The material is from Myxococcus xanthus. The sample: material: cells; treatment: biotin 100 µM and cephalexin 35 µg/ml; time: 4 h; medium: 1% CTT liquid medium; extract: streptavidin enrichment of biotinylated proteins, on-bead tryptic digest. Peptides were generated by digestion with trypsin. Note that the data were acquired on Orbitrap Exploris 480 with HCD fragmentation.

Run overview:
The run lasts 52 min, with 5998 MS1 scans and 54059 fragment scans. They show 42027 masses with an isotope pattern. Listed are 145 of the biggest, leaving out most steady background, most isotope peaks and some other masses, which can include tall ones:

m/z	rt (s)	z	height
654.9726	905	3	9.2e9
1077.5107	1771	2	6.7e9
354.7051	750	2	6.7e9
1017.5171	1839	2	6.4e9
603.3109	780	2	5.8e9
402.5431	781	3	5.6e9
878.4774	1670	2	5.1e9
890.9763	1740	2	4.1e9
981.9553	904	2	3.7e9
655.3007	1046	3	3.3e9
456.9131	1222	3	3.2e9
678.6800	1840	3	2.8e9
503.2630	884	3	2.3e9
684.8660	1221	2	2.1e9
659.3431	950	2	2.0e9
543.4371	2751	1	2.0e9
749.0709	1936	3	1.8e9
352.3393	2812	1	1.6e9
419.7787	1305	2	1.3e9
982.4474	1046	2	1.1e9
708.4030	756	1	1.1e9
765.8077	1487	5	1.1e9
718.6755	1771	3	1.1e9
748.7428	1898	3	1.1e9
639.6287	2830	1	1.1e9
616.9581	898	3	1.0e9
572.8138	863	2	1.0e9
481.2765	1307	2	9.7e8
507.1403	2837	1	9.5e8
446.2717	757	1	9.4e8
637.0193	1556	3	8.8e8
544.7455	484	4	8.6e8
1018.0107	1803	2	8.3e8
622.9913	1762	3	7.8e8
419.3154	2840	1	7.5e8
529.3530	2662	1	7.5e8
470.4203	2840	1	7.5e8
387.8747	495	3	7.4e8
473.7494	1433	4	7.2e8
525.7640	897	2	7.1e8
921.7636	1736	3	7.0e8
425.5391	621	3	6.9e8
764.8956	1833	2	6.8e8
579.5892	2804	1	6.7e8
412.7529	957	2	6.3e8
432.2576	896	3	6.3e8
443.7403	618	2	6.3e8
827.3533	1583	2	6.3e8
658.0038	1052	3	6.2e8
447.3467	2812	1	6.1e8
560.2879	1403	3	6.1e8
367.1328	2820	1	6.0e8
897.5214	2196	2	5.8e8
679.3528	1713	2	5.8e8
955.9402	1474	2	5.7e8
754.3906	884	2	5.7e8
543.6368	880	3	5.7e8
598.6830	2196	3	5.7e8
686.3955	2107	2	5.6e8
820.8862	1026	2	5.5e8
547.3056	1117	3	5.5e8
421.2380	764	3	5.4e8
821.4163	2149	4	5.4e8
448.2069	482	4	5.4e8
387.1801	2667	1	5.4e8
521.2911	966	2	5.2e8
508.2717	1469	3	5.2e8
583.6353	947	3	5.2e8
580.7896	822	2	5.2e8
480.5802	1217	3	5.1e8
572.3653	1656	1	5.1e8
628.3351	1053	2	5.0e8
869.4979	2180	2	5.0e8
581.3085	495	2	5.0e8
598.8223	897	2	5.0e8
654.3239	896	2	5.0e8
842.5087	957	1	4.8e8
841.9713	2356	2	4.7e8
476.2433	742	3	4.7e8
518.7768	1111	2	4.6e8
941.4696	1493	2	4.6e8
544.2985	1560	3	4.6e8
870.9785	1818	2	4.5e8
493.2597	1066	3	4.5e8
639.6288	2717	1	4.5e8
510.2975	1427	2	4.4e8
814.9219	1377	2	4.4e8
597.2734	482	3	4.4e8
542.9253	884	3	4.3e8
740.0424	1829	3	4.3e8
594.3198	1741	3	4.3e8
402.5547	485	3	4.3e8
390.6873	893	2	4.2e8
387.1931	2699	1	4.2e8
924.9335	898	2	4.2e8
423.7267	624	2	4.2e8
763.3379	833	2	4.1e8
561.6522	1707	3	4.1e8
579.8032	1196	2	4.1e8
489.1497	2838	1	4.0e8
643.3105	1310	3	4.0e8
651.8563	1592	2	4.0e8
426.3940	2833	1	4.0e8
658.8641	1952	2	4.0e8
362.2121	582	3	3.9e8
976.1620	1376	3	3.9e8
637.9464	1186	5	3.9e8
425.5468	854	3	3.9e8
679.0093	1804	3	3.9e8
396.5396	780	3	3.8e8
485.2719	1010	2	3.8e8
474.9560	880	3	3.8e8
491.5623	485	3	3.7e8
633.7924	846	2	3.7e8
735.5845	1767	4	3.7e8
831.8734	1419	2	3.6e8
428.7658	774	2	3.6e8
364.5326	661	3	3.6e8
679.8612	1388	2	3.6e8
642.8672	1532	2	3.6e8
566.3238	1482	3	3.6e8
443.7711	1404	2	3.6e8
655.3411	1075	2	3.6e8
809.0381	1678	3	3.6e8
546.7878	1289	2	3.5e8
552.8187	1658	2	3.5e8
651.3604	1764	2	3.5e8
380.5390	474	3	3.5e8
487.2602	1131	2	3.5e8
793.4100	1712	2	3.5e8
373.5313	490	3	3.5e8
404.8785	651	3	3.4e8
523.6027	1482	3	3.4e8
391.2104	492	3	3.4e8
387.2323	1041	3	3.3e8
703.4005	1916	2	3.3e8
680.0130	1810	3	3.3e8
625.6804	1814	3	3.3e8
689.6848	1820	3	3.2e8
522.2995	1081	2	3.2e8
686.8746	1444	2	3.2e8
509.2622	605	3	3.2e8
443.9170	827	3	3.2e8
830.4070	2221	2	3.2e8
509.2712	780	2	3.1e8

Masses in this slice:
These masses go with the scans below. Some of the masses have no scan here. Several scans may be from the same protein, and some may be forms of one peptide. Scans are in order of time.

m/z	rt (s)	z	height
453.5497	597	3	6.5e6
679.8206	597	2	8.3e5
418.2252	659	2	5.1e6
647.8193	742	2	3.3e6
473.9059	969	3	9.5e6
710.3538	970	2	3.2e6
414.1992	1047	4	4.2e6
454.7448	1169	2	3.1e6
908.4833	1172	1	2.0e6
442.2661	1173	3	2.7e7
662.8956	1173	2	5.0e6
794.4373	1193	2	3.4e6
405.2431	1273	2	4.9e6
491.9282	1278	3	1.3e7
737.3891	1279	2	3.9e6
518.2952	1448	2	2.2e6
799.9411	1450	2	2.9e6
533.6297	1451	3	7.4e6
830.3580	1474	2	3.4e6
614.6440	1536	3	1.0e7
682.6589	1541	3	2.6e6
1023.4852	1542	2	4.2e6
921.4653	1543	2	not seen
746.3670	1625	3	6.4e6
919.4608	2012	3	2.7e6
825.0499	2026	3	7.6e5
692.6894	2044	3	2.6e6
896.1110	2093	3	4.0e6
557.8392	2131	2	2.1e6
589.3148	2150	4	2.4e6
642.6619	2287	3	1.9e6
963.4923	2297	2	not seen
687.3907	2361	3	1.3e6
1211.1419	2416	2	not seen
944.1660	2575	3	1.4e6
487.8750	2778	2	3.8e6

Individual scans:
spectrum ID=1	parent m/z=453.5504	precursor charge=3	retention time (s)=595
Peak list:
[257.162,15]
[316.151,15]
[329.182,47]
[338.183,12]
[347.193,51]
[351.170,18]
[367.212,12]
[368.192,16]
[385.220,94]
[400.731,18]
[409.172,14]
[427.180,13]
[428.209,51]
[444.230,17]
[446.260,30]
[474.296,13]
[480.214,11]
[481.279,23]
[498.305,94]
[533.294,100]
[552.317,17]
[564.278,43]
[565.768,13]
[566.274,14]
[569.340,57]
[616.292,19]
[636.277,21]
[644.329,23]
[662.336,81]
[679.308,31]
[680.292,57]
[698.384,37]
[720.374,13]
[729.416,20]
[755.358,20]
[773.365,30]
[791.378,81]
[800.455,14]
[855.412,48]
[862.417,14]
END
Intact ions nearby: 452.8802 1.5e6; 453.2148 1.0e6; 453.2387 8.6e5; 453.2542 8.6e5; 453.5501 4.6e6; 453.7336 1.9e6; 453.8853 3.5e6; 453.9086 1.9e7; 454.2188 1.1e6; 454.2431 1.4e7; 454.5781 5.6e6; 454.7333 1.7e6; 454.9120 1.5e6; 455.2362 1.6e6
Peak labels: 338.18 [y2+ +YR], 564.28 [y4+ +PE], 351.17 [y5++ +H], 855.41 [y7+ +PG], 428.21 [y7++], 565.77 [y10++ +SST], 316.15 [b3+ +LDS], 566.27 [y10++ 13C]
Peptide matches:
1. LDSSTPGHPEYR | high
Source protein: Transketolase (tkt, Q1CVV7)

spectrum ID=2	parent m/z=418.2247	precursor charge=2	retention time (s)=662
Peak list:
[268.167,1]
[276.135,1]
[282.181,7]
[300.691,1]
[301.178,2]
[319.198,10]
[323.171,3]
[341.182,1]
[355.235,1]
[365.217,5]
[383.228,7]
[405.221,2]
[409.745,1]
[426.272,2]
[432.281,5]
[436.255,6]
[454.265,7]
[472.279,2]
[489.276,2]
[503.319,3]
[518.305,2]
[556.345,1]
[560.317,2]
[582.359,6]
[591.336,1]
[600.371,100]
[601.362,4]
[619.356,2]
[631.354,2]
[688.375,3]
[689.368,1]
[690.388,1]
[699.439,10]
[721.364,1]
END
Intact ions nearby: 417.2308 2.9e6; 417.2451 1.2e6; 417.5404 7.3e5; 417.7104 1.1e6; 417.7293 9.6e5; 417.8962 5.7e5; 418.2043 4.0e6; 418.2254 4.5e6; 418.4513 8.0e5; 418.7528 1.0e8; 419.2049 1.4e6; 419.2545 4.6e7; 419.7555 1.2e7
Peak labels: 489.28 [y5+], 560.32 [y6+ +A], 631.35 [y7+ +A], 688.38 [y8+ +G], 276.14 [b3+ +FGA]
Peptide matches:
1. FGAASGVAR | fairly high
Source protein: Transketolase (tkt, Q1CVV7)
Probable second peptide in the scan: HVPALTAK/2 at m/z 418.75, with 319.20 [y3+], 432.28 [y4+], 503.32 [y5+], 600.37 [y6+], 619.36 [b6+], 699.44 [y7+]

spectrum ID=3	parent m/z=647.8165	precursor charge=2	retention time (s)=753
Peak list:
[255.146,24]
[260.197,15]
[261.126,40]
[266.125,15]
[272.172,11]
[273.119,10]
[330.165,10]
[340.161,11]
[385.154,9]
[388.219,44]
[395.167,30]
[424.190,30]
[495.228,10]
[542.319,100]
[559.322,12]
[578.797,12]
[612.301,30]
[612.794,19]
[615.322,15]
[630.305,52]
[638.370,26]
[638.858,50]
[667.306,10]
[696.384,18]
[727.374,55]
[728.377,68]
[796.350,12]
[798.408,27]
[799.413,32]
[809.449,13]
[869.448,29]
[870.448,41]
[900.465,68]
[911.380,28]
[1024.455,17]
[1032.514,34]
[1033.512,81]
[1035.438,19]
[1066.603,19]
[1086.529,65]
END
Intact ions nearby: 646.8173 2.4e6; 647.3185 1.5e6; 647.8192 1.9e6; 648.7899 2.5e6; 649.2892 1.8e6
Peak labels: 260.20 [y2+ +IK], 900.47 [y8+], 1086.53 [y10+ +GE], 612.30 [y11++ +H], 266.13 [b3+ +AHG], 395.17 [b4+ +E], 1035.44 [b10+]
Peptide matches:
1. AHGEPLGDEEIK | fairly high
Source protein: Transketolase (tkt, Q1CVV7)
Probable second peptide in the scan: M[Oxidation]IYAAPNQPGSK/2 at m/z 646.82, with 261.13 [b2+], 388.22 [y4+], 424.19 [b3+], 495.23 [b4+], 727.37 [y7+], 798.41 [y8+], 869.45 [y9+], 1032.51 [y10+]

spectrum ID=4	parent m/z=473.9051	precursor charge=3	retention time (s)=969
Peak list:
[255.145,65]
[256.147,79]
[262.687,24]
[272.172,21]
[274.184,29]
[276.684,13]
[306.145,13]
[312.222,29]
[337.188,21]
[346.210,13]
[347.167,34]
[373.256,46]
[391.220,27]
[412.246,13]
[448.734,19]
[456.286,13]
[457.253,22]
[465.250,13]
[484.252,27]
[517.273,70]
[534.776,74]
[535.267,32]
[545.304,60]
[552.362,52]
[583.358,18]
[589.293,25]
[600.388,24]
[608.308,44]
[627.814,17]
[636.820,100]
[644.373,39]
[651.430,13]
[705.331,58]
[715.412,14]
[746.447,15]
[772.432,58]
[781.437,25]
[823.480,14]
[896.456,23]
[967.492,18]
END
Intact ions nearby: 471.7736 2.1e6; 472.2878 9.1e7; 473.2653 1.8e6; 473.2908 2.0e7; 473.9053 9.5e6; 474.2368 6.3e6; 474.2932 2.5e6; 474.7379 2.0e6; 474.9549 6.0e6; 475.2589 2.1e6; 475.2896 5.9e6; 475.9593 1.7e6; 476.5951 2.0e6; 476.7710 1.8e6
Peak labels: 346.21 [y3+ +QAK], 545.30 [y5+ +AQ], 644.37 [y6+ +V], 781.44 [y7+ +H], 391.22 [y7++], 896.46 [y8+ +D], 448.73 [y8++], 967.49 [y9+ +A], 484.25 [y9++], 534.78 [y10++ +T], 608.31 [y11++ +F], 636.82 [y12++ +G], 627.81 [y12-H2O++], 306.15 [internal GFT]
Peptide matches:
1. FGFTADHVAQQAK | high
Source protein: Transketolase (tkt, Q1CVV7)

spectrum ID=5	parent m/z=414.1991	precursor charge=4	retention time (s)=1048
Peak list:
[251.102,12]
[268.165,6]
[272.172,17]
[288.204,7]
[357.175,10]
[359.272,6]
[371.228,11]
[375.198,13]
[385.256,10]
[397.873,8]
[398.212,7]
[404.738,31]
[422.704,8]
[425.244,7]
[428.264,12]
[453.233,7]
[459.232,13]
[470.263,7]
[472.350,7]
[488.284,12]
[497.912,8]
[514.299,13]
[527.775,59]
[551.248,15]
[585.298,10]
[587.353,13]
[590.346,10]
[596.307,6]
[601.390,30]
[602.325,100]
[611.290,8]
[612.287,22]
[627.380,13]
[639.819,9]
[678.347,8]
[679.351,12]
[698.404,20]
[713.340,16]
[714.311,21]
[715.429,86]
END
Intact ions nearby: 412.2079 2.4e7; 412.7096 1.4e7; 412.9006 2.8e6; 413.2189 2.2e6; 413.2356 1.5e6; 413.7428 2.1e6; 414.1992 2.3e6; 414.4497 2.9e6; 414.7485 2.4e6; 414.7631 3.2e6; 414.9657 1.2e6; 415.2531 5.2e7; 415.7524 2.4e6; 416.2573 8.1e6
Peak labels: 422.70 [y6++], 527.78 [y8++ +PI], 596.31 [y9++ +H], 397.87 [y9+++], 639.82 [y10++ +S], 459.23 [y11+++ +P], 679.35 [y11-H2O++], 251.10 [a2+]
Peptide matches:
1. YDPSHPIWPDRDR | fairly high
Source protein: Transketolase (tkt, Q1CVV7)

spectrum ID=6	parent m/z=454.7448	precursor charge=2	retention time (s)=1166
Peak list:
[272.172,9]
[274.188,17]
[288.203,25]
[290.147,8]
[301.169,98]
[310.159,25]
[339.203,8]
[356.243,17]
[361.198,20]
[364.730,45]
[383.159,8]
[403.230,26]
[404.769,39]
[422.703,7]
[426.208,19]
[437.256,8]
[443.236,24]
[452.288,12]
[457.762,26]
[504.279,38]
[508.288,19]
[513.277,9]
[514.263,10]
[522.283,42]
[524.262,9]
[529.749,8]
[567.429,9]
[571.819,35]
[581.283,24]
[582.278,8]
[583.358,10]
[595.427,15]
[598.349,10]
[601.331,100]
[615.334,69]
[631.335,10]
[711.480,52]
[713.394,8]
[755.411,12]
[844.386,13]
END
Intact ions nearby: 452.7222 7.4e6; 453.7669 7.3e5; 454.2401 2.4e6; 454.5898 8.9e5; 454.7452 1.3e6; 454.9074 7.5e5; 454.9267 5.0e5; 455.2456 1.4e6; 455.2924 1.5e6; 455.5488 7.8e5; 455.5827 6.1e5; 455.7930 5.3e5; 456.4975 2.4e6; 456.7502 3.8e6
Peak labels: 290.15 [y2+ +DR], 403.23 [y3+ +L], 504.28 [y4+ +T], 601.33 [y5+ +P], 301.17 [y5++]
Peptide matches:
1. [Gln->pyro-Glu]-QPVPTLDR | fairly high
Source protein: Transketolase (tkt, Q1CVV7)

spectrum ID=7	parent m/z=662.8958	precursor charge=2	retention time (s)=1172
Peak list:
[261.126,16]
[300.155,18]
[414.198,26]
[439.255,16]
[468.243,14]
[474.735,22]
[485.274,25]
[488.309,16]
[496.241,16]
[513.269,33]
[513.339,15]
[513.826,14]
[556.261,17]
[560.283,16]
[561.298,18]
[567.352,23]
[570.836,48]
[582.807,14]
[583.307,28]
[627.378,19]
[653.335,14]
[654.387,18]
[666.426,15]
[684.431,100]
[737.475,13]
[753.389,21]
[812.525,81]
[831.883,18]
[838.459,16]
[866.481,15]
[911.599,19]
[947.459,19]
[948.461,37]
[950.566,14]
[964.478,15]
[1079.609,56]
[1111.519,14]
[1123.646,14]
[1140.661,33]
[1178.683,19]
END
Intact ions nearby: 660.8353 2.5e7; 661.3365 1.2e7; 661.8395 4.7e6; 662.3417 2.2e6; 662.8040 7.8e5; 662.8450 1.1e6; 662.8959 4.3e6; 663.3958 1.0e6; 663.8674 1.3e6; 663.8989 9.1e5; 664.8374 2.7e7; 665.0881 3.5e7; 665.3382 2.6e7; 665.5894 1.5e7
Peak labels: 488.31 [y4+], 684.43 [y6+ +PV], 812.53 [y7+ +K], 911.60 [y8+ +V], 1140.66 [y10+ +DN], 570.84 [y10++], 627.38 [y11++ +L], 300.16 [b3+ +ALD], 414.20 [b4+ +N], 513.27 [b5+ +V], 950.57 [b9+], 1079.61 [b10+ +E], 1178.68 [b11+ +V], 666.43 [y6-H2O+], 1123.65 [y10-NH3+], 496.24 [b5-NH3+], 485.27 [a5+], 654.39 [prec-NH3++], 439.26 [internal PVLE]
Peptide matches:
1. ALDNVKPVLEVK | high
Source protein: Small ribosomal subunit protein uS7 (rpsG, Q1D778)

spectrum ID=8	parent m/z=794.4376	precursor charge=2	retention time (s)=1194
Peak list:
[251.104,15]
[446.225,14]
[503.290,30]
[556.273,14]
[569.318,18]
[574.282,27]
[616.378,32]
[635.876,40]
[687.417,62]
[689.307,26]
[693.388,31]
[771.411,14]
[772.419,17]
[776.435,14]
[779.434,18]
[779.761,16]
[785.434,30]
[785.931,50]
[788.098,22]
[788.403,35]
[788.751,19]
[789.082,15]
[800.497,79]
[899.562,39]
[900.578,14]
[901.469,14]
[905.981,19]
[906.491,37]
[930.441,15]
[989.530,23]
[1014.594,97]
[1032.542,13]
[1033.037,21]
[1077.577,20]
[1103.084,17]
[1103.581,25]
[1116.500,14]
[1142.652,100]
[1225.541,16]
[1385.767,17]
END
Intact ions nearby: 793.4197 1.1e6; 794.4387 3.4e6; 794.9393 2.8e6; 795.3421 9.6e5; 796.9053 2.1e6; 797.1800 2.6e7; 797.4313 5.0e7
Peak labels: 503.29 [y4+], 616.38 [y5+ +I], 687.42 [y6+ +A], 800.50 [y7+ +L], 899.56 [y8+ +V], 1014.59 [y9+ +D], 1142.65 [y10+ +Q], 635.88 [y11++ +K], 1385.77 [y12+ +D], 693.39 [y12++], 446.23 [b4+], 574.28 [b5+ +Q], 689.31 [b6+ +D], 901.47 [b8+ +VL], 556.27 [b5-H2O+], 785.43 [prec-H2O++], 785.93 [prec-NH3++]
Peptide matches:
1. TTDKQDVLAINTIR | high
Source protein: Transketolase (tkt, Q1CVV7)

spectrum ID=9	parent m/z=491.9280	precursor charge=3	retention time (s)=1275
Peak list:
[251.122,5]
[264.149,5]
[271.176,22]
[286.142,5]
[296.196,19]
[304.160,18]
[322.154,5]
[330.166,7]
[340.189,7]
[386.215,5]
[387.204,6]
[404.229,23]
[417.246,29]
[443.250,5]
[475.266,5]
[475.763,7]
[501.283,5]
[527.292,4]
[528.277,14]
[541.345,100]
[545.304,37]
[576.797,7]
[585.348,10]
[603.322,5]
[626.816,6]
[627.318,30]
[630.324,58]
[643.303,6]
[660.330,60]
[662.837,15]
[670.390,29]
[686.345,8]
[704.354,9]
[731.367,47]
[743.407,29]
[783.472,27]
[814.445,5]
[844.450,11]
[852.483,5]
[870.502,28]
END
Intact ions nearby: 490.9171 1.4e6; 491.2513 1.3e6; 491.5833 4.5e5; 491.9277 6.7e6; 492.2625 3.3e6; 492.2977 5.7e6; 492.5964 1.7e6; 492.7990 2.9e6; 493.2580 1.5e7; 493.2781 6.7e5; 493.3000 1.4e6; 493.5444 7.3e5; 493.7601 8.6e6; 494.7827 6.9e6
Peak labels: 304.16 [y2+ +ER], 417.25 [y3+ +L], 545.30 [y4+ +Q], 660.33 [y5+ +D], 731.37 [y6+ +A], 844.45 [y7+ +L], 404.23 [b3+ +KQF], 501.28 [b4+ +P], 630.32 [b5+ +E], 743.41 [b6+ +L], 814.45 [b7+ +A], 527.29 [y4-H2O+], 528.28 [y4-NH3+], 264.15 [y4-H2O++], 643.30 [y5-NH3+], 322.15 [y5-NH3++], 386.22 [b3-H2O+], 387.20 [b3-NH3+], 340.19 [internal PEL]
Peptide matches:
1. KQFPELADQLER | high
Source protein: Transketolase (tkt, Q1CVV7)
Probable second peptide in the scan: LSLEPVAVR/2 at m/z 492.30, with 443.25 [b4+], 541.35 [y5+], 670.39 [y6+], 783.47 [y7+], 870.50 [y8+]

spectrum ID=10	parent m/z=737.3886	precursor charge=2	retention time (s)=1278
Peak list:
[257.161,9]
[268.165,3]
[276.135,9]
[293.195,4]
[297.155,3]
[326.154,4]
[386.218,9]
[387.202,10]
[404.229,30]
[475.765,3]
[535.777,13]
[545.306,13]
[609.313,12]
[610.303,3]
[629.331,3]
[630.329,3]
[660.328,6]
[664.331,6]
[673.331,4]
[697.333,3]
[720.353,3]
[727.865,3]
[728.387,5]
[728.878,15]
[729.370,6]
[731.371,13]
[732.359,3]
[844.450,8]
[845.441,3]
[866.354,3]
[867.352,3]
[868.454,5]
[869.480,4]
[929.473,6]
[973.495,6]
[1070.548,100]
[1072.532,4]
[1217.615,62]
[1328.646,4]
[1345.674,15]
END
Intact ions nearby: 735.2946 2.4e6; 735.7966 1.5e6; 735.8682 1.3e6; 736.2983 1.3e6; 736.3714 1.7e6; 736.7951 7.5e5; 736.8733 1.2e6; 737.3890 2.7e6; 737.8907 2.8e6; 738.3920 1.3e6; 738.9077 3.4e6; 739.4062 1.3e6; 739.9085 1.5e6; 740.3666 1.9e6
The same neutral mass as scan 9, in a different charge state and at about the same time. Recurring here: scan 9's b3+, b5+, y4+, y5+, y6+ and y7+.
Peak labels: 545.31 [y4+], 660.33 [y5+ +D], 731.37 [y6+ +A], 844.45 [y7+ +L], 973.50 [y8+ +E], 1070.55 [y9+ +P], 535.78 [y9++], 1217.62 [y10+ +F], 609.31 [y10++], 1345.67 [y11+ +Q], 257.16 [b2+ +KQ], 404.23 [b3+ +F], 630.33 [b5+ +PE], 929.47 [b8+ +LAD], 1328.65 [y11-NH3+], 664.33 [y11-H2O++], 386.22 [b3-H2O+], 387.20 [b3-NH3+], 728.39 [prec-H2O++], 728.88 [prec-NH3++], 276.14 [internal QF]
Peptide matches:
1. KQFPELADQLER | high
Source protein: Transketolase (tkt, Q1CVV7)

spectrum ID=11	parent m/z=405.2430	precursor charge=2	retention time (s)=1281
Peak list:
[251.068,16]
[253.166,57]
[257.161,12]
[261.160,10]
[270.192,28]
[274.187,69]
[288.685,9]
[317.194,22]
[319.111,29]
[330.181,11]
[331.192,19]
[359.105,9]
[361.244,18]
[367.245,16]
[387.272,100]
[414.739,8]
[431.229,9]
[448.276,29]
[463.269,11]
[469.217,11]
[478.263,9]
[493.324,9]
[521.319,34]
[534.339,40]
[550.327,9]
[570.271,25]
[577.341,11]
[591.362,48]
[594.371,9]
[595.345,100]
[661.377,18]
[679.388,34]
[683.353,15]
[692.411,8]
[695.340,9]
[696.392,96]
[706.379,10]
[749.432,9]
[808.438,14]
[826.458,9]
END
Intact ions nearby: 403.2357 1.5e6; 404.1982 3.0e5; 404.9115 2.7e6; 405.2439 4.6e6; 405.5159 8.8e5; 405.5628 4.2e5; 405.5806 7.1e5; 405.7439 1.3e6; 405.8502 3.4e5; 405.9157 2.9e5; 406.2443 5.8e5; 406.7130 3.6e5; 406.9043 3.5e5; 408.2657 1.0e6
Peak labels: 361.24 [y3+ +LTK], 448.28 [y4+ +S], 595.35 [y5+ +F], 696.39 [y6+ +T], 577.34 [y5-H2O+], 431.23 [b4-H2O+]
Peptide matches:
1. LTFSLTK | high
Source protein: Dipeptidyl-peptidase (MXAN_3774, Q1D5W7)
Probable second peptide in the scan: LRPPGTGFIVR/3 at m/z 404.91, with 270.19 [b2+], 274.19 [y2+], 367.25 [b3+], 387.27 [y3+], 521.32 [b5+], 534.34 [y4+], 591.36 [y5+], 679.39 [b7+], 692.41 [y6+], 749.43 [y7+], 826.46 [b8+]

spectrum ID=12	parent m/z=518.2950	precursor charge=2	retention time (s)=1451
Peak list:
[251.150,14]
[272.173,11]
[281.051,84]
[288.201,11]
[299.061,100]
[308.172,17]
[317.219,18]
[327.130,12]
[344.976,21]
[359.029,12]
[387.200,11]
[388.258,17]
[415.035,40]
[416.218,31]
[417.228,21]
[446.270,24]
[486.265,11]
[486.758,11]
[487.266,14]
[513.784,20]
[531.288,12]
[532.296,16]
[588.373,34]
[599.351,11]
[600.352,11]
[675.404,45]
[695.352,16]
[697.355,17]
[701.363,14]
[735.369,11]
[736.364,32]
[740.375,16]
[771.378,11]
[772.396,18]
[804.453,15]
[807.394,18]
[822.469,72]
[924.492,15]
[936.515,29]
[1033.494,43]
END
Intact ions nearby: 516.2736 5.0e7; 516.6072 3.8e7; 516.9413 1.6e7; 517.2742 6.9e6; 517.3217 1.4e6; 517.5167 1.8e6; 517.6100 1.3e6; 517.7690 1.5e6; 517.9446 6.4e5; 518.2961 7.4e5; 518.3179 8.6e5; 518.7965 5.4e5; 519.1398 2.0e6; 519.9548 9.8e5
Peak labels: 317.22 [y3+ +LGK], 388.26 [y4+ +A], 588.37 [y6+ +SL], 675.40 [y7+ +S], 822.47 [y8+ +F], 936.52 [y9+ +N], 701.36 [b7-H2O+]
Peptide matches:
1. VNFSSLALGK | high
Source protein: Holliday junction branch migration complex subunit RuvA (ruvA, Q1D2J5)

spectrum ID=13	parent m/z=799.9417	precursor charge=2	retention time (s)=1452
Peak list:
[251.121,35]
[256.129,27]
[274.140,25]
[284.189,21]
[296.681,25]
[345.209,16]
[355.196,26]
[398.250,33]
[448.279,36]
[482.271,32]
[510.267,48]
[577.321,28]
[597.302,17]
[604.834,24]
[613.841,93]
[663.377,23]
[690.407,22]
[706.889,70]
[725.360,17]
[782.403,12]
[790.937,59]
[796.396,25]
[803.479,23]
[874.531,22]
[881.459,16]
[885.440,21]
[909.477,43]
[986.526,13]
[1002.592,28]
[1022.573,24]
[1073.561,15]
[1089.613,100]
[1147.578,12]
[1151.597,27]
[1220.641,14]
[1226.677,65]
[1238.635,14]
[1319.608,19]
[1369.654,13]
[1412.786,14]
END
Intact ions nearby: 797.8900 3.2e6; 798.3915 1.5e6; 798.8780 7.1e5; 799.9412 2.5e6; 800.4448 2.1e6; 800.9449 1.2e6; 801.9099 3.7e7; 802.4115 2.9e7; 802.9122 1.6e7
Peak labels: 448.28 [y4+], 577.32 [y5+ +E], 690.41 [y6+ +I], 803.48 [y7+ +I], 874.53 [y8+ +A], 1002.59 [y9+ +Q], 1089.61 [y10+ +S], 1226.68 [y11+ +H], 613.84 [y11++], 663.38 [y12++ +V], 1412.79 [y13+ +S], 706.89 [y13++], 274.14 [b3+ +SVS], 510.27 [b5+ +VH], 597.30 [b6+ +S], 725.36 [b7+ +Q], 796.40 [b8+ +A], 909.48 [b9+ +I], 1022.57 [b10+ +I], 1151.60 [b11+ +E], 1238.64 [b12+ +S], 604.83 [y11-H2O++], 256.13 [b3-H2O+], 355.20 [b4-H2O+], 1220.64 [b12-H2O+], 482.27 [a5+], 790.94 [prec-H2O++]
Peptide matches:
1. SVSVHSQAIIESLTK | high
Source protein: Dipeptidyl-peptidase (MXAN_3774, Q1D5W7)

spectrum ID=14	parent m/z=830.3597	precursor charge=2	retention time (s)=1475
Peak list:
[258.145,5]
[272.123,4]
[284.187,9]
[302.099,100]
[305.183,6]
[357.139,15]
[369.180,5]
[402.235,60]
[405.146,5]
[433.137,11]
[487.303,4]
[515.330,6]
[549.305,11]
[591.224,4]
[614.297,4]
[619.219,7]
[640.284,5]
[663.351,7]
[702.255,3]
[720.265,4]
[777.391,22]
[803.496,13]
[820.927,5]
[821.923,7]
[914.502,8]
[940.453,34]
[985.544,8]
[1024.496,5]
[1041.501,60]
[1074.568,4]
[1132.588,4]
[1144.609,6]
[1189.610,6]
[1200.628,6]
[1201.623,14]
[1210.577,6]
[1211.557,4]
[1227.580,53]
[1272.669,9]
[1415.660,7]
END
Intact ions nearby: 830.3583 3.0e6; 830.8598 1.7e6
Peak labels: 305.18 [y3+ +SAK], 402.24 [y4+ +P], 549.31 [y5+ +F], 663.35 [y6+ +N], 777.39 [y7+ +N], 940.45 [y8+ +Y], 1041.50 [y9+ +T], 1227.58 [y10+ +W], 614.30 [y10++], 302.10 [b3+ +DEG], 433.14 [b4+ +M], 619.22 [b5+ +W], 720.27 [b6+ +T], 702.26 [b6-H2O+], 405.15 [a4+], 591.22 [a5+]
Peptide matches:
1. DEGMWTYNNFPSAK | high
Source protein: Dipeptidyl-peptidase (MXAN_3774, Q1D5W7)

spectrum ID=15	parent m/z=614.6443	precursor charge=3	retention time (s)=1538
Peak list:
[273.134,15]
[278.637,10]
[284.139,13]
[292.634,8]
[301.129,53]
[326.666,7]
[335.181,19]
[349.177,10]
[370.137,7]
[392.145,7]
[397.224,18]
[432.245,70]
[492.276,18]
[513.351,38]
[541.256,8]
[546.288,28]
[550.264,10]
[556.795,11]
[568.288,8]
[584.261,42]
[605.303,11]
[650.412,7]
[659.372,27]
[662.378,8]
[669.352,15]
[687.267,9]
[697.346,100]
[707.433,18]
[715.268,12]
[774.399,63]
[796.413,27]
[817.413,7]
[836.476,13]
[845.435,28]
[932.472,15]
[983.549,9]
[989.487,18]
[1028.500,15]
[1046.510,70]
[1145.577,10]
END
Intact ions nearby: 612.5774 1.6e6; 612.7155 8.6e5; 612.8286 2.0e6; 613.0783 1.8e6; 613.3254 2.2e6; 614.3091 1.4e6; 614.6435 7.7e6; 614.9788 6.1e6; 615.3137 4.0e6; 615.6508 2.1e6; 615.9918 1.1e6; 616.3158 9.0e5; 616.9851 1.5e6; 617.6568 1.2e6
Peak labels: 432.25 [y4+], 546.29 [y5+ +N], 659.37 [y6+ +L], 774.40 [y7+ +D], 845.44 [y8+ +A], 932.47 [y9+ +S], 989.49 [y10+ +G], 1046.51 [y11+ +G], 1145.58 [y12+ +V], 301.13 [b2+ +HY], 584.26 [b4+ +PW], 292.63 [b4++], 697.35 [b5+ +L], 349.18 [b5++], 796.41 [b6+ +V], 1028.50 [y11-H2O+], 273.13 [a2+], 669.35 [a5+], 284.14 [internal PW], 397.22 [internal PWL]
Peptide matches:
1. HYPWLVGGSADLNPSTK | high
Source protein: Transketolase (tkt, Q1CVV7)

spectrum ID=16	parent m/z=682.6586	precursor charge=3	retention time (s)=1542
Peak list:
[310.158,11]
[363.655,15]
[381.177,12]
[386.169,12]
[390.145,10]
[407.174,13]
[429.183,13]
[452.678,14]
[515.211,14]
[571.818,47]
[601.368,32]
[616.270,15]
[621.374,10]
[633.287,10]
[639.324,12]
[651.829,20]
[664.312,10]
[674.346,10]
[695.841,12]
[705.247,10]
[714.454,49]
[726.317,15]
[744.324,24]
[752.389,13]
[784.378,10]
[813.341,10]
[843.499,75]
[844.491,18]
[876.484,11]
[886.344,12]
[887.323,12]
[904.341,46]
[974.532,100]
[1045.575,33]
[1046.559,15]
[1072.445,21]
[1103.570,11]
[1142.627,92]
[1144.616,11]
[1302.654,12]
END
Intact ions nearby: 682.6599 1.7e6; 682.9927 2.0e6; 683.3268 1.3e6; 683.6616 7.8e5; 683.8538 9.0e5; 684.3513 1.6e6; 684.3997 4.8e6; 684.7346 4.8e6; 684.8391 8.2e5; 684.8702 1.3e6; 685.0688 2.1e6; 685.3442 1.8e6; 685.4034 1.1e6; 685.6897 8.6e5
Peak labels: 601.37 [y5+], 714.45 [y6+ +I], 843.50 [y7+ +E], 974.53 [y8+ +M], 1045.58 [y9+ +A], 1142.63 [y10+ +P], 571.82 [y10++], 1302.65 [y11+ +C[Carbamidomethyl]], 651.83 [y11++], 386.17 [b4+], 515.21 [b5+ +E], 744.32 [b7+ +TQ], 904.34 [b8+ +C[Carbamidomethyl]], 1072.45 [b10+ +PA], 726.32 [b7-H2O+], 886.34 [b8-H2O+], 887.32 [b8-NH3+], 390.15 [internal TQC[Carbamidomethyl]], 429.18 [internal PAME]
Peptide matches:
1. AQGEETQC[Carbamidomethyl]PAMEINQLVK | high
Source protein: Dipeptidyl-peptidase (MXAN_3774, Q1D5W7)

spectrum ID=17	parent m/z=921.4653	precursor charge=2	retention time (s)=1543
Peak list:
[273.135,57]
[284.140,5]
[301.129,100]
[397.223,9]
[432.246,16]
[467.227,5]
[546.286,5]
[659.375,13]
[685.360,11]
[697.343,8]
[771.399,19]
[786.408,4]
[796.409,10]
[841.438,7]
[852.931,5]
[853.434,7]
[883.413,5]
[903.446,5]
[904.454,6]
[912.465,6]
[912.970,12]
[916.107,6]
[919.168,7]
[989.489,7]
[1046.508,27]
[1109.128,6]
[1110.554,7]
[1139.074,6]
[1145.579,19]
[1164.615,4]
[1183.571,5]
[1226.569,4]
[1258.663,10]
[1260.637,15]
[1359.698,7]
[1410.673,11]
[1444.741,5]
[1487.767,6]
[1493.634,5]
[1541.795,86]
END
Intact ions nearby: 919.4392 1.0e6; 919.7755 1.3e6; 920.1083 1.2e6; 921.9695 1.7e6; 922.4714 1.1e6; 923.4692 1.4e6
Same neutral mass as scan 15, in a different charge state and at about the same time. Recurring here: scan 15's b5+, b6+, y4+, y5+, y6+, y10+, y11+ and y12+.
Peak labels: 432.25 [y4+], 546.29 [y5+ +N], 659.38 [y6+ +L], 989.49 [y10+], 1046.51 [y11+ +G], 1145.58 [y12+ +V], 1258.66 [y13+ +L], 1444.74 [y14+ +W], 1541.80 [y15+ +P], 771.40 [y15++], 852.93 [y16++ +Y], 301.13 [b2+ +HY], 697.34 [b5+ +PWL], 796.41 [b6+ +V], 853.43 [b7+ +G], 1410.67 [b13+], 273.14 [a2+], 912.47 [prec-H2O++], 284.14 [internal PW], 397.22 [internal PWL], 912.97 [prec-H2O++ 13C]
Peptide matches:
1. HYPWLVGGSADLNPSTK | high
Source protein: Transketolase (tkt, Q1CVV7)

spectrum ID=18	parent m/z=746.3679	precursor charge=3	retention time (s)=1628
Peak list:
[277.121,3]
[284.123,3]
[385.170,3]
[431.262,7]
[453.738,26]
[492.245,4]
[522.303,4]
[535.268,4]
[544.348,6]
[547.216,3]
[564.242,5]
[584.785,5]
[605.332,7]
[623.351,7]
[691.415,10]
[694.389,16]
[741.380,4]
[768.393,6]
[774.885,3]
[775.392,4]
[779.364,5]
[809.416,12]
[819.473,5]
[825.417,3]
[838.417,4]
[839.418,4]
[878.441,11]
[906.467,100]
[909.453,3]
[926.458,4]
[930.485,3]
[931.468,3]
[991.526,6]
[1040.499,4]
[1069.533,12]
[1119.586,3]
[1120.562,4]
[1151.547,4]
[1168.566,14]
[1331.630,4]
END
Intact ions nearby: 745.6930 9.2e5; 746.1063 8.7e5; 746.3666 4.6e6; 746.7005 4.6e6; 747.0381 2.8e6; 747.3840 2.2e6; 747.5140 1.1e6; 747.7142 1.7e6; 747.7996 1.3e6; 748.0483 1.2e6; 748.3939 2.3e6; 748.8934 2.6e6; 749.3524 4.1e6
Peak labels: 522.30 [y4+], 623.35 [y5+ +T], 694.39 [y6+ +A], 809.42 [y7+ +D], 906.47 [y8+ +P], 453.74 [y8++], 1069.53 [y9+ +Y], 535.27 [y9++], 492.25 [b4+], 605.33 [b5+ +I], 768.39 [b6+ +Y], 825.42 [b7+ +G], 926.46 [b8+ +T], 1040.50 [b9+ +N], 1168.57 [b10+ +Q], 584.79 [b10++], 1331.63 [b11+ +Y], 1151.55 [b10-NH3+], 277.12 [internal FE], 284.12 [internal PDA], 385.17 [internal PDAT]
Peptide matches:
1. SKFEIYGTNQYPDATFSLR | high
Source protein: Dipeptidyl-peptidase (MXAN_3774, Q1D5W7)

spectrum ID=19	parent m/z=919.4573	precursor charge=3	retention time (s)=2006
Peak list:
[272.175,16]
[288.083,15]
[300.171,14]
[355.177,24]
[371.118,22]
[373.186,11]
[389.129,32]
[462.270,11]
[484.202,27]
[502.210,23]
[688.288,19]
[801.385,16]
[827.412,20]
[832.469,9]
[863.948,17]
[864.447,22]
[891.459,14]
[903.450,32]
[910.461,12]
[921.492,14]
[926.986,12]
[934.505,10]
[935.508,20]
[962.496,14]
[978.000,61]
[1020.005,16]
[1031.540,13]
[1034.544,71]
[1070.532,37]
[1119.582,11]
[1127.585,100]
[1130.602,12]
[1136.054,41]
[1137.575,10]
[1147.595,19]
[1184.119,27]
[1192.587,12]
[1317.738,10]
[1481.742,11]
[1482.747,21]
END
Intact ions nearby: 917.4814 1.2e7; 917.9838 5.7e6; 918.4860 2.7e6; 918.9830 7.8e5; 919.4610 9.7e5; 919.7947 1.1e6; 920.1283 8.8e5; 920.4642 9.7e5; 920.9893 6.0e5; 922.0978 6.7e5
Peak labels: 903.45 [y8+], 1031.54 [y9+ +K], 1130.60 [y10+ +V], 891.46 [y15++], 926.99 [y16++ +A], 962.50 [y17++ +A], 1020.01 [y18++ +D], 1070.53 [y19++ +T], 1136.05 [y20++ +M], 1192.59 [y21++ +L], 373.19 [b3+ +VSW], 355.18 [b3-H2O+]
Peptide matches:
1. VSWLMTDAAYQNFVVKPNAQNFGR | fairly high
Source protein: Lipoprotein (MXAN_7089, Q1CWM1)

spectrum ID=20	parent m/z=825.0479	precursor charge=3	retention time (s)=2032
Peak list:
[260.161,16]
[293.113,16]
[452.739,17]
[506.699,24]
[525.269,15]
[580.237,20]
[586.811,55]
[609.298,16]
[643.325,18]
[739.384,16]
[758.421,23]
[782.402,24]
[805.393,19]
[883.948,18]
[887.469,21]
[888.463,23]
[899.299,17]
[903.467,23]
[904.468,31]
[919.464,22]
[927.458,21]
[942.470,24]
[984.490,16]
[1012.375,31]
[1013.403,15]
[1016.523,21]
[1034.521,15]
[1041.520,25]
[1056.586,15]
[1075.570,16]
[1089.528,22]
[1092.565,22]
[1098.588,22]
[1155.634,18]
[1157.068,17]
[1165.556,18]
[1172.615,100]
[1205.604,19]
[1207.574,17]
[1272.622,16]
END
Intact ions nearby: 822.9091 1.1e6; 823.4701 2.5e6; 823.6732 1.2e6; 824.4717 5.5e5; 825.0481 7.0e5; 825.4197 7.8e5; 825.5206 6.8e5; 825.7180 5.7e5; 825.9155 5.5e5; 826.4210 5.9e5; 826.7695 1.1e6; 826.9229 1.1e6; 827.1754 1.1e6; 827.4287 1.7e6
Peak labels: 1075.57 [y10+], 1172.62 [y11+ +P], 586.81 [y11++], 1157.07 [y21++], 899.30 [b7+], 1012.38 [b8+ +L]
Peptide matches:
1. C[Carbamidomethyl]NDSVC[Carbamidomethyl]YLFAAPSETIQAAVEK | low
Source protein: Lipoprotein (MXAN_7089, Q1CWM1), if the peptide is right

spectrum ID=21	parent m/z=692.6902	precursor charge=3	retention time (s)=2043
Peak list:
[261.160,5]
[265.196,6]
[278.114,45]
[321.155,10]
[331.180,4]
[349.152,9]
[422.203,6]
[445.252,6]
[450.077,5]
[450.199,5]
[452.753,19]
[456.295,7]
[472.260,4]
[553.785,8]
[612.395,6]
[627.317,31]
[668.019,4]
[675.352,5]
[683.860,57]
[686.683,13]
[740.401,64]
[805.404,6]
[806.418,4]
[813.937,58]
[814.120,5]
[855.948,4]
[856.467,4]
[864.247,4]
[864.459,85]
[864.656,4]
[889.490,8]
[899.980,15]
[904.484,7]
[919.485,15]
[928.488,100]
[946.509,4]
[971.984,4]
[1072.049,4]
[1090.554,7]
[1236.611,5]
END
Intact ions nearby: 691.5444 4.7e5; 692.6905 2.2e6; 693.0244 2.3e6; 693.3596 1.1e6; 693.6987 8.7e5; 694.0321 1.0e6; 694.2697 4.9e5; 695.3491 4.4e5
Peak labels: 456.30 [y4+], 612.40 [y5+ +R], 452.75 [y7++ +YE], 553.79 [y9++ +SD], 627.32 [y10++ +F], 683.86 [y11++ +I], 740.40 [y12++ +L], 813.94 [y13++ +F], 864.46 [y14++ +T], 899.98 [y15++ +A], 928.49 [y16++ +G], 278.11 [b3+ +GYG], 349.15 [b4+ +A], 450.20 [b5+ +T], 1236.61 [y10-NH3+], 675.35 [y11-NH3++], 855.95 [y14-NH3++], 919.49 [y16-H2O++], 321.16 [a4+], 422.20 [a5+], 686.68 [prec-H2O+++], 261.16 [internal FL]
Peptide matches:
1. GYGATFLIFSDYERPAIR | high
Source protein: Transketolase (tkt, Q1CVV7)

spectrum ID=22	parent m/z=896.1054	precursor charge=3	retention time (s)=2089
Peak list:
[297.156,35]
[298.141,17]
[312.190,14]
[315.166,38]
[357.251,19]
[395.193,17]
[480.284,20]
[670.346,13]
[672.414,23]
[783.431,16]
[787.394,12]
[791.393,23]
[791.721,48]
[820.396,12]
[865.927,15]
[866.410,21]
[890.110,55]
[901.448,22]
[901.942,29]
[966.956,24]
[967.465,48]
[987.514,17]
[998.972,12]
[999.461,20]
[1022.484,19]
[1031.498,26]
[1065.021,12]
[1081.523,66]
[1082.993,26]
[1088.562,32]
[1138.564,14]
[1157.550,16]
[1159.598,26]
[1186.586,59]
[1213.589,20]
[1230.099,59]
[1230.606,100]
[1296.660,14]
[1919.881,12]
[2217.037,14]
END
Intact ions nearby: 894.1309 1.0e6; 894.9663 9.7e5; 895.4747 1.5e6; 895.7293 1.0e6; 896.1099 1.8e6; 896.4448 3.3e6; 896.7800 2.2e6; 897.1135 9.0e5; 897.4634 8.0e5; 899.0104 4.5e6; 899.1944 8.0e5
Peak labels: 357.25 [y3+ +LPK], 672.41 [y6+ +PFA], 987.51 [y9+ +GEE], 1088.56 [y10+ +T], 1159.60 [y11+ +A], 1296.66 [y12+ +H], 865.93 [y16++], 901.45 [y17++ +A], 966.96 [y18++ +M], 1081.52 [y20++ +TQ], 1186.59 [y22++ +PI], 791.39 [y22+++], 1230.10 [y23++ +S], 315.17 [b3+ +QVS], 783.43 [y7-H2O+], 1022.48 [y19-NH3++], 297.16 [b3-H2O+], 298.14 [b3-NH3+], 395.19 [b4-NH3+], 998.97 [b19-H2O++], 999.46 [b19-NH3++], 1213.59 [b23-NH3++], 890.11 [prec-H2O+++], 312.19 [internal PIT], 791.72 [y22+++ 13C], 901.94 [y17++ 13C], 967.47 [y18++ 13C], 1230.61 [y23++ 13C]
Peptide matches:
1. QVSPITQMAGTFEHATGEEPFALPK | fairly high
Source protein: Dipeptidyl-peptidase (MXAN_3774, Q1D5W7)

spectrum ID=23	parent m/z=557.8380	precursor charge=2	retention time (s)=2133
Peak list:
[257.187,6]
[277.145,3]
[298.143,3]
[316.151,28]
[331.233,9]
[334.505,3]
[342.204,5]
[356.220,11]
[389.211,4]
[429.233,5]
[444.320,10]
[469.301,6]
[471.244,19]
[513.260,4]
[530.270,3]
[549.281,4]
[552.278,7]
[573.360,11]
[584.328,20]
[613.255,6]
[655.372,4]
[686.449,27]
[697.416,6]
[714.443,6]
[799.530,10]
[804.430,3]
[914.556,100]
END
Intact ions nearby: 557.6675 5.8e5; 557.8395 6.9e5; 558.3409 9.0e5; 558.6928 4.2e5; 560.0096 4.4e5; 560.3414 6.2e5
Peak labels: 331.23 [y3+ +LAK], 444.32 [y4+ +L], 573.36 [y5+ +E], 686.45 [y6+ +I], 799.53 [y7+ +I], 914.56 [y8+ +D], 316.15 [b3+ +TVD], 429.23 [b4+ +I], 298.14 [b3-H2O+], 342.20 [internal DII], 356.22 [internal IIE], 469.30 [internal IIEL], 471.24 [internal DIIE]
Peptide matches:
1. TVDIIELLAK | high
Source protein: Radical SAM domain protein (MXAN_4603, Q1D3K2)

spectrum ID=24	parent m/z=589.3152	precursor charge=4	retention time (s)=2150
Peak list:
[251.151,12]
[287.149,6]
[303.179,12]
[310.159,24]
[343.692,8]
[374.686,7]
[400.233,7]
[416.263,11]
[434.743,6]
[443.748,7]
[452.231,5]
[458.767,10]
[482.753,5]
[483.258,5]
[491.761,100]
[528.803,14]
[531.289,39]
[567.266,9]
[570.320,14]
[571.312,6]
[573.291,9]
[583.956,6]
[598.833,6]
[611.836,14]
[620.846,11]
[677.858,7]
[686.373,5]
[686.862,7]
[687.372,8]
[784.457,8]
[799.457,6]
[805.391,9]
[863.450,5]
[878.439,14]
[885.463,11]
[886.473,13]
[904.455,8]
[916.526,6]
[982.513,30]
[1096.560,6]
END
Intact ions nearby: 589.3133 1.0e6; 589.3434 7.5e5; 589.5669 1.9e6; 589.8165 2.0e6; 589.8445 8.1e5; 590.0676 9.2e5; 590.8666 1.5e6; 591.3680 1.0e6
Peak labels: 303.18 [y2+ +QR], 416.26 [y3+ +I], 531.29 [y4+ +D], 885.46 [y5+ +K[Biotin]], 982.51 [y6+ +P], 491.76 [y6++], 1096.56 [y7+ +N], 251.15 [b2+ +LH], 573.29 [b5+ +GQH], 287.15 [b5++], 686.37 [b6+ +L], 343.69 [b6++], 799.46 [b7+ +L], 400.23 [b7++], 443.75 [b8++ +S], 528.80 [b10++ +LG], 686.86 [b13++ +TTN], 482.75 [y6-H2O++], 434.74 [b8-H2O++], 570.32 [b11-H2O++], 620.85 [b12-H2O++], 677.86 [b13-H2O++], 452.23 [internal PK[Biotin]], 483.26 [y6-H2O++ 13C]
Peptide matches:
1. LHGQHLLSLGTTNPK[Biotin]DIQR | fairly high
Source protein: histidine kinase (MXAN_5715, Q1D0H0)

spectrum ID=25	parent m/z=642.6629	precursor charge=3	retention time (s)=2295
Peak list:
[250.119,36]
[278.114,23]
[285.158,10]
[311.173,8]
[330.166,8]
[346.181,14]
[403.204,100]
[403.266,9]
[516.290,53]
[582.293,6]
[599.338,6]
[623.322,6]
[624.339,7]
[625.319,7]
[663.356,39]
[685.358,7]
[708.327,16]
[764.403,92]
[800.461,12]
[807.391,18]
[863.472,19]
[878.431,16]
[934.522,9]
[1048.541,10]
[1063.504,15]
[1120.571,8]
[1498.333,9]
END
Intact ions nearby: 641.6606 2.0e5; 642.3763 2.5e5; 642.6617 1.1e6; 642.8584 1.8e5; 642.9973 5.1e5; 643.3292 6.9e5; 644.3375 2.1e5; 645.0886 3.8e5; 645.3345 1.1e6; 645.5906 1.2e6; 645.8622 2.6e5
Peak labels: 346.18 [y4+], 403.20 [y5+ +G], 516.29 [y6+ +L], 663.36 [y7+ +F], 764.40 [y8+ +T], 863.47 [y9+ +V], 934.52 [y10+ +A], 1048.54 [y11+ +N], 278.11 [b2+ +NY], 708.33 [b6+], 807.39 [b7+ +V], 878.43 [b8+ +A], 1063.50 [b10+ +NA], 250.12 [a2+], 285.16 [internal VAN], 330.17 [internal TEV]
Peptide matches:
1. NYTTEVVANAVTFLGGGGR | high
Source protein: Single-stranded DNA-binding protein (BHS09_05500, A0AAE6KQR6)

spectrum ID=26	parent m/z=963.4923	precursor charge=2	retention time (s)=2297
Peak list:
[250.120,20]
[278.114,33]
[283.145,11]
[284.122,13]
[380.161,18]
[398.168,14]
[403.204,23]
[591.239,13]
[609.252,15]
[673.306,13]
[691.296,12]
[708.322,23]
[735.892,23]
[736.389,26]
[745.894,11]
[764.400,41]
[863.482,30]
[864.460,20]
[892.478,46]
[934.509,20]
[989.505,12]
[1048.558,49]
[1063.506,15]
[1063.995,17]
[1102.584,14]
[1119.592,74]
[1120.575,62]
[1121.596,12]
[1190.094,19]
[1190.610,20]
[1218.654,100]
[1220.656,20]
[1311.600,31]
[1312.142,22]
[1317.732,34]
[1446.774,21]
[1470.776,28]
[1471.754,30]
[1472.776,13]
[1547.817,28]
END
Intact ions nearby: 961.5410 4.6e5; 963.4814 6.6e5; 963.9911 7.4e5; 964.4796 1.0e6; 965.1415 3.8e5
Same neutral mass as scan 25, at another charge and at about the same time. Recurring here: scan 25's b2+, b6+, b10+, y5+, y8+, y9+, y10+ and y11+.
Peak labels: 403.20 [y5+], 764.40 [y8+ +TFL], 863.48 [y9+ +V], 934.51 [y10+ +A], 1048.56 [y11+ +N], 1119.59 [y12+ +A], 1218.65 [y13+ +V], 1317.73 [y14+ +V], 1446.77 [y15+ +E], 1547.82 [y16+ +T], 278.11 [b2+ +NY], 609.25 [b5+ +TTE], 708.32 [b6+ +V], 1063.51 [b10+], 591.24 [b5-H2O+], 691.30 [b6-NH3+], 250.12 [a2+]
Peptide matches:
1. NYTTEVVANAVTFLGGGGR | high
Source protein: Single-stranded DNA-binding protein (BHS09_05500, A0AAE6KQR6)

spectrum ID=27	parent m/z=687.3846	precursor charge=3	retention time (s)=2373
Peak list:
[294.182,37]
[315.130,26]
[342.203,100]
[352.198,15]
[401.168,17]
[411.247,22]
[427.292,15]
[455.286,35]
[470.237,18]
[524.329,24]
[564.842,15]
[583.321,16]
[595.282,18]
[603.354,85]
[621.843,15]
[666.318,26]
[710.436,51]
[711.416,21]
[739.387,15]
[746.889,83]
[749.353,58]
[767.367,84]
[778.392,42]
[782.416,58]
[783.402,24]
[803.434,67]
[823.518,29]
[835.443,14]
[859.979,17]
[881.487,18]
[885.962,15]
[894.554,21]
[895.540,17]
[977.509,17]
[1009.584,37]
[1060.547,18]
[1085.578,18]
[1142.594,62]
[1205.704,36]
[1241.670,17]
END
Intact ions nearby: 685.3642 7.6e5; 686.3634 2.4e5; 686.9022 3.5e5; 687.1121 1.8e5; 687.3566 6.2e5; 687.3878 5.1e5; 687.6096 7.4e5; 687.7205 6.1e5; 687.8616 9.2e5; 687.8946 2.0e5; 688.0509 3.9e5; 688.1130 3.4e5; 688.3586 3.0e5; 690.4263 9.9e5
Peak labels: 411.25 [y3+ +VHR], 524.33 [y4+ +I], 710.44 [y6+ +SV], 823.52 [y7+ +L], 894.55 [y8+ +A], 1009.58 [y9+ +D], 1205.70 [y11+ +PV], 603.35 [y11++], 746.89 [y14++ +N[Deamidated]GD], 803.43 [y15++ +I], 859.98 [y16++ +L], 342.20 [b3+ +LDI], 455.29 [b4+ +L], 427.29 [a4+], 401.17 [internal IN[Deamidated]GD]
Peptide matches:
1. LDILIN[Deamidated]GDPVDALSVIVHR | fairly high
Source protein: Elongation factor 4 (lepA, Q1D6M1)

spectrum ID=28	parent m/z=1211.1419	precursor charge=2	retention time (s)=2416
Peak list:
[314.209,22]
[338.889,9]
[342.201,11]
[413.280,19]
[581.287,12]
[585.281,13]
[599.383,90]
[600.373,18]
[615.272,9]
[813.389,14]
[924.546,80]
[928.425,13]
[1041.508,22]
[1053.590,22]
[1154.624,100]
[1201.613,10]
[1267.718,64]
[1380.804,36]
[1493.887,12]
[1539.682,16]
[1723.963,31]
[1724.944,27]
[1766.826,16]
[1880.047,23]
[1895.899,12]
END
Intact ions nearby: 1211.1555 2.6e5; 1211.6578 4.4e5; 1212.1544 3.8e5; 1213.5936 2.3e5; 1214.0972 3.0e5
Peak labels: 599.38 [y5+], 924.55 [y8+ +PLD], 1053.59 [y9+ +E], 1154.62 [y10+ +T], 1267.72 [y11+ +I], 1380.80 [y12+ +L], 1493.89 [y13+ +L], 1723.96 [y15+ +DD], 1880.05 [y17+ +GV], 342.20 [b3+ +EVL], 813.39 [b8+], 928.43 [b9+ +D], 1041.51 [b10+ +L], 581.29 [b6-H2O+], 314.21 [a3+]
Peptide matches:
1. EVLEAGVDDLLITEPLDPLELK | fairly high
Source protein: histidine kinase (MXAN_5715, Q1D0H0)

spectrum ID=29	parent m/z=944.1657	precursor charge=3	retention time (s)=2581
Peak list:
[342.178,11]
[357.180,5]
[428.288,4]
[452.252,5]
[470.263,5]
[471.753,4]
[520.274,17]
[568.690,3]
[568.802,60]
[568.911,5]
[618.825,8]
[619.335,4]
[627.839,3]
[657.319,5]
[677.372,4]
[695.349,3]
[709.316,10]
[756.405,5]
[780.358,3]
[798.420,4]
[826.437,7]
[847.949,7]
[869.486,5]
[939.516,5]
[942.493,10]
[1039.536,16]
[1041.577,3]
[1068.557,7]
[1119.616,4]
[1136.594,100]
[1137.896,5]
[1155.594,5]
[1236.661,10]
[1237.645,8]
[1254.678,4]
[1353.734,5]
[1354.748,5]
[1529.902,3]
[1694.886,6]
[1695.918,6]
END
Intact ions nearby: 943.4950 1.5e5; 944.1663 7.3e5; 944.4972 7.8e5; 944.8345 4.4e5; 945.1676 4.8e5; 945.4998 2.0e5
Peak labels: 428.29 [y4+], 942.49 [y10+], 471.75 [y10++], 1039.54 [y11+ +P], 520.27 [y11++], 1136.59 [y12+ +P], 568.80 [y12++], 1237.65 [y24++], 357.18 [b4+], 470.26 [b5+ +I], 826.44 [b8+ +QDI], 939.52 [b9+ +L], 1068.56 [b10+ +E], 1155.59 [b11+ +S], 1254.68 [b12+ +V], 1353.73 [b13+ +V], 1694.89 [b16+ +QNV], 452.25 [b5-H2O+], 695.35 [b7-H2O+], 1236.66 [b12-H2O+], 342.18 [internal VQN], 1354.75 [b13+ 13C]
Peptide matches:
1. EGIGIQDILESVVQNVPPPSGSADAPLK | fairly high
Source protein: Elongation factor 4 (lepA, Q1D6M1)

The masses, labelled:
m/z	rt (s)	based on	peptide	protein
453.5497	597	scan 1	LDSSTPGHPEYR	tkt
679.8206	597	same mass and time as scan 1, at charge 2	LDSSTPGHPEYR	tkt
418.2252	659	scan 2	FGAASGVAR	tkt
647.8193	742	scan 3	AHGEPLGDEEIK	tkt
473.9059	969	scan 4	FGFTADHVAQQAK	tkt
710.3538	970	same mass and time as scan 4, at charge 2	FGFTADHVAQQAK	tkt
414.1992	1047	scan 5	YDPSHPIWPDRDR	tkt
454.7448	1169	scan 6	[Gln->pyro-Glu]-QPVPTLDR	tkt
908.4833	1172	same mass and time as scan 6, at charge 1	[Gln->pyro-Glu]-QPVPTLDR	tkt
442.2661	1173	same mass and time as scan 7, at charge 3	ALDNVKPVLEVK	rpsG
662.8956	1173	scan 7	ALDNVKPVLEVK	rpsG
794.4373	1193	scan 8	TTDKQDVLAINTIR	tkt
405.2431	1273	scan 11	LTFSLTK	Dipeptidyl-peptidase (Q1D5W7)
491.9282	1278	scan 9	KQFPELADQLER	tkt
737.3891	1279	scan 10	KQFPELADQLER	tkt
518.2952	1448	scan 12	VNFSSLALGK	ruvA
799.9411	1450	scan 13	SVSVHSQAIIESLTK	Dipeptidyl-peptidase (Q1D5W7)
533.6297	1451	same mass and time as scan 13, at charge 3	SVSVHSQAIIESLTK	Dipeptidyl-peptidase (Q1D5W7)
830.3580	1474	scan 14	DEGMWTYNNFPSAK	Dipeptidyl-peptidase (Q1D5W7)
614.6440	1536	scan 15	HYPWLVGGSADLNPSTK	tkt
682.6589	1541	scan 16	AQGEETQC[Carbamidomethyl]PAMEINQLVK	Dipeptidyl-peptidase (Q1D5W7)
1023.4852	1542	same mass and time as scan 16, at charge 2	AQGEETQC[Carbamidomethyl]PAMEINQLVK	Dipeptidyl-peptidase (Q1D5W7)
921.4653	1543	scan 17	HYPWLVGGSADLNPSTK	tkt
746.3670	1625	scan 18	SKFEIYGTNQYPDATFSLR	Dipeptidyl-peptidase (Q1D5W7)
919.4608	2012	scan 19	VSWLMTDAAYQNFVVKPNAQNFGR	Lipoprotein (Q1CWM1)
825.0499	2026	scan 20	C[Carbamidomethyl]NDSVC[Carbamidomethyl]YLFAAPSETIQAAVEK (uncertain)	Lipoprotein (Q1CWM1), if the peptide is right
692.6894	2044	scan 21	GYGATFLIFSDYERPAIR	tkt
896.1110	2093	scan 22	QVSPITQMAGTFEHATGEEPFALPK	Dipeptidyl-peptidase (Q1D5W7)
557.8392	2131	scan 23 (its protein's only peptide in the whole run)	TVDIIELLAK	Radical SAM domain protein (Q1D3K2) (rests on one peptide)
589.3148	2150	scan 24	LHGQHLLSLGTTNPK[Biotin]DIQR	histidine kinase (Q1D0H0)
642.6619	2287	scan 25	NYTTEVVANAVTFLGGGGR	Single-stranded DNA-binding protein (A0AAE6KQR6)
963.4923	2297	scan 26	NYTTEVVANAVTFLGGGGR	Single-stranded DNA-binding protein (A0AAE6KQR6)
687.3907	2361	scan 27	LDILIN[Deamidated]GDPVDALSVIVHR	lepA
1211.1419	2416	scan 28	EVLEAGVDDLLITEPLDPLELK	histidine kinase (Q1D0H0)
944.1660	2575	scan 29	EGIGIQDILESVVQNVPPPSGSADAPLK	lepA
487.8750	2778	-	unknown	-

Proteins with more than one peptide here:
- Scans 1, 2, 3, 4, 5, 6, 8, 9, 10, 15, 17 and 21: 10 peptides of Transketolase (tkt, Q1CVV7). These scans cover residues 2-15, 50-62, 109-120, 276-287, 335-346, 386-402, 444-461, 536-543, 546-554 and 665-677 of its 687 residues.
- Scans 11, 13, 14, 16, 18 and 22: 6 peptides of Dipeptidyl-peptidase (MXAN_3774, Q1D5W7). These scans cover residues 36-49, 118-135, 452-458, 552-570, 585-609 and 673-687 of its 714 residues.
- Scans 24 and 28: 2 peptides of histidine kinase (MXAN_5715, Q1D0H0). These scans cover residues 112-133 and 224-242 of its 399 residues.
- Scans 27 and 29: 2 peptides of Elongation factor 4 (lepA, Q1D6M1). These scans cover residues 169-196 and 490-508 of its 603 residues.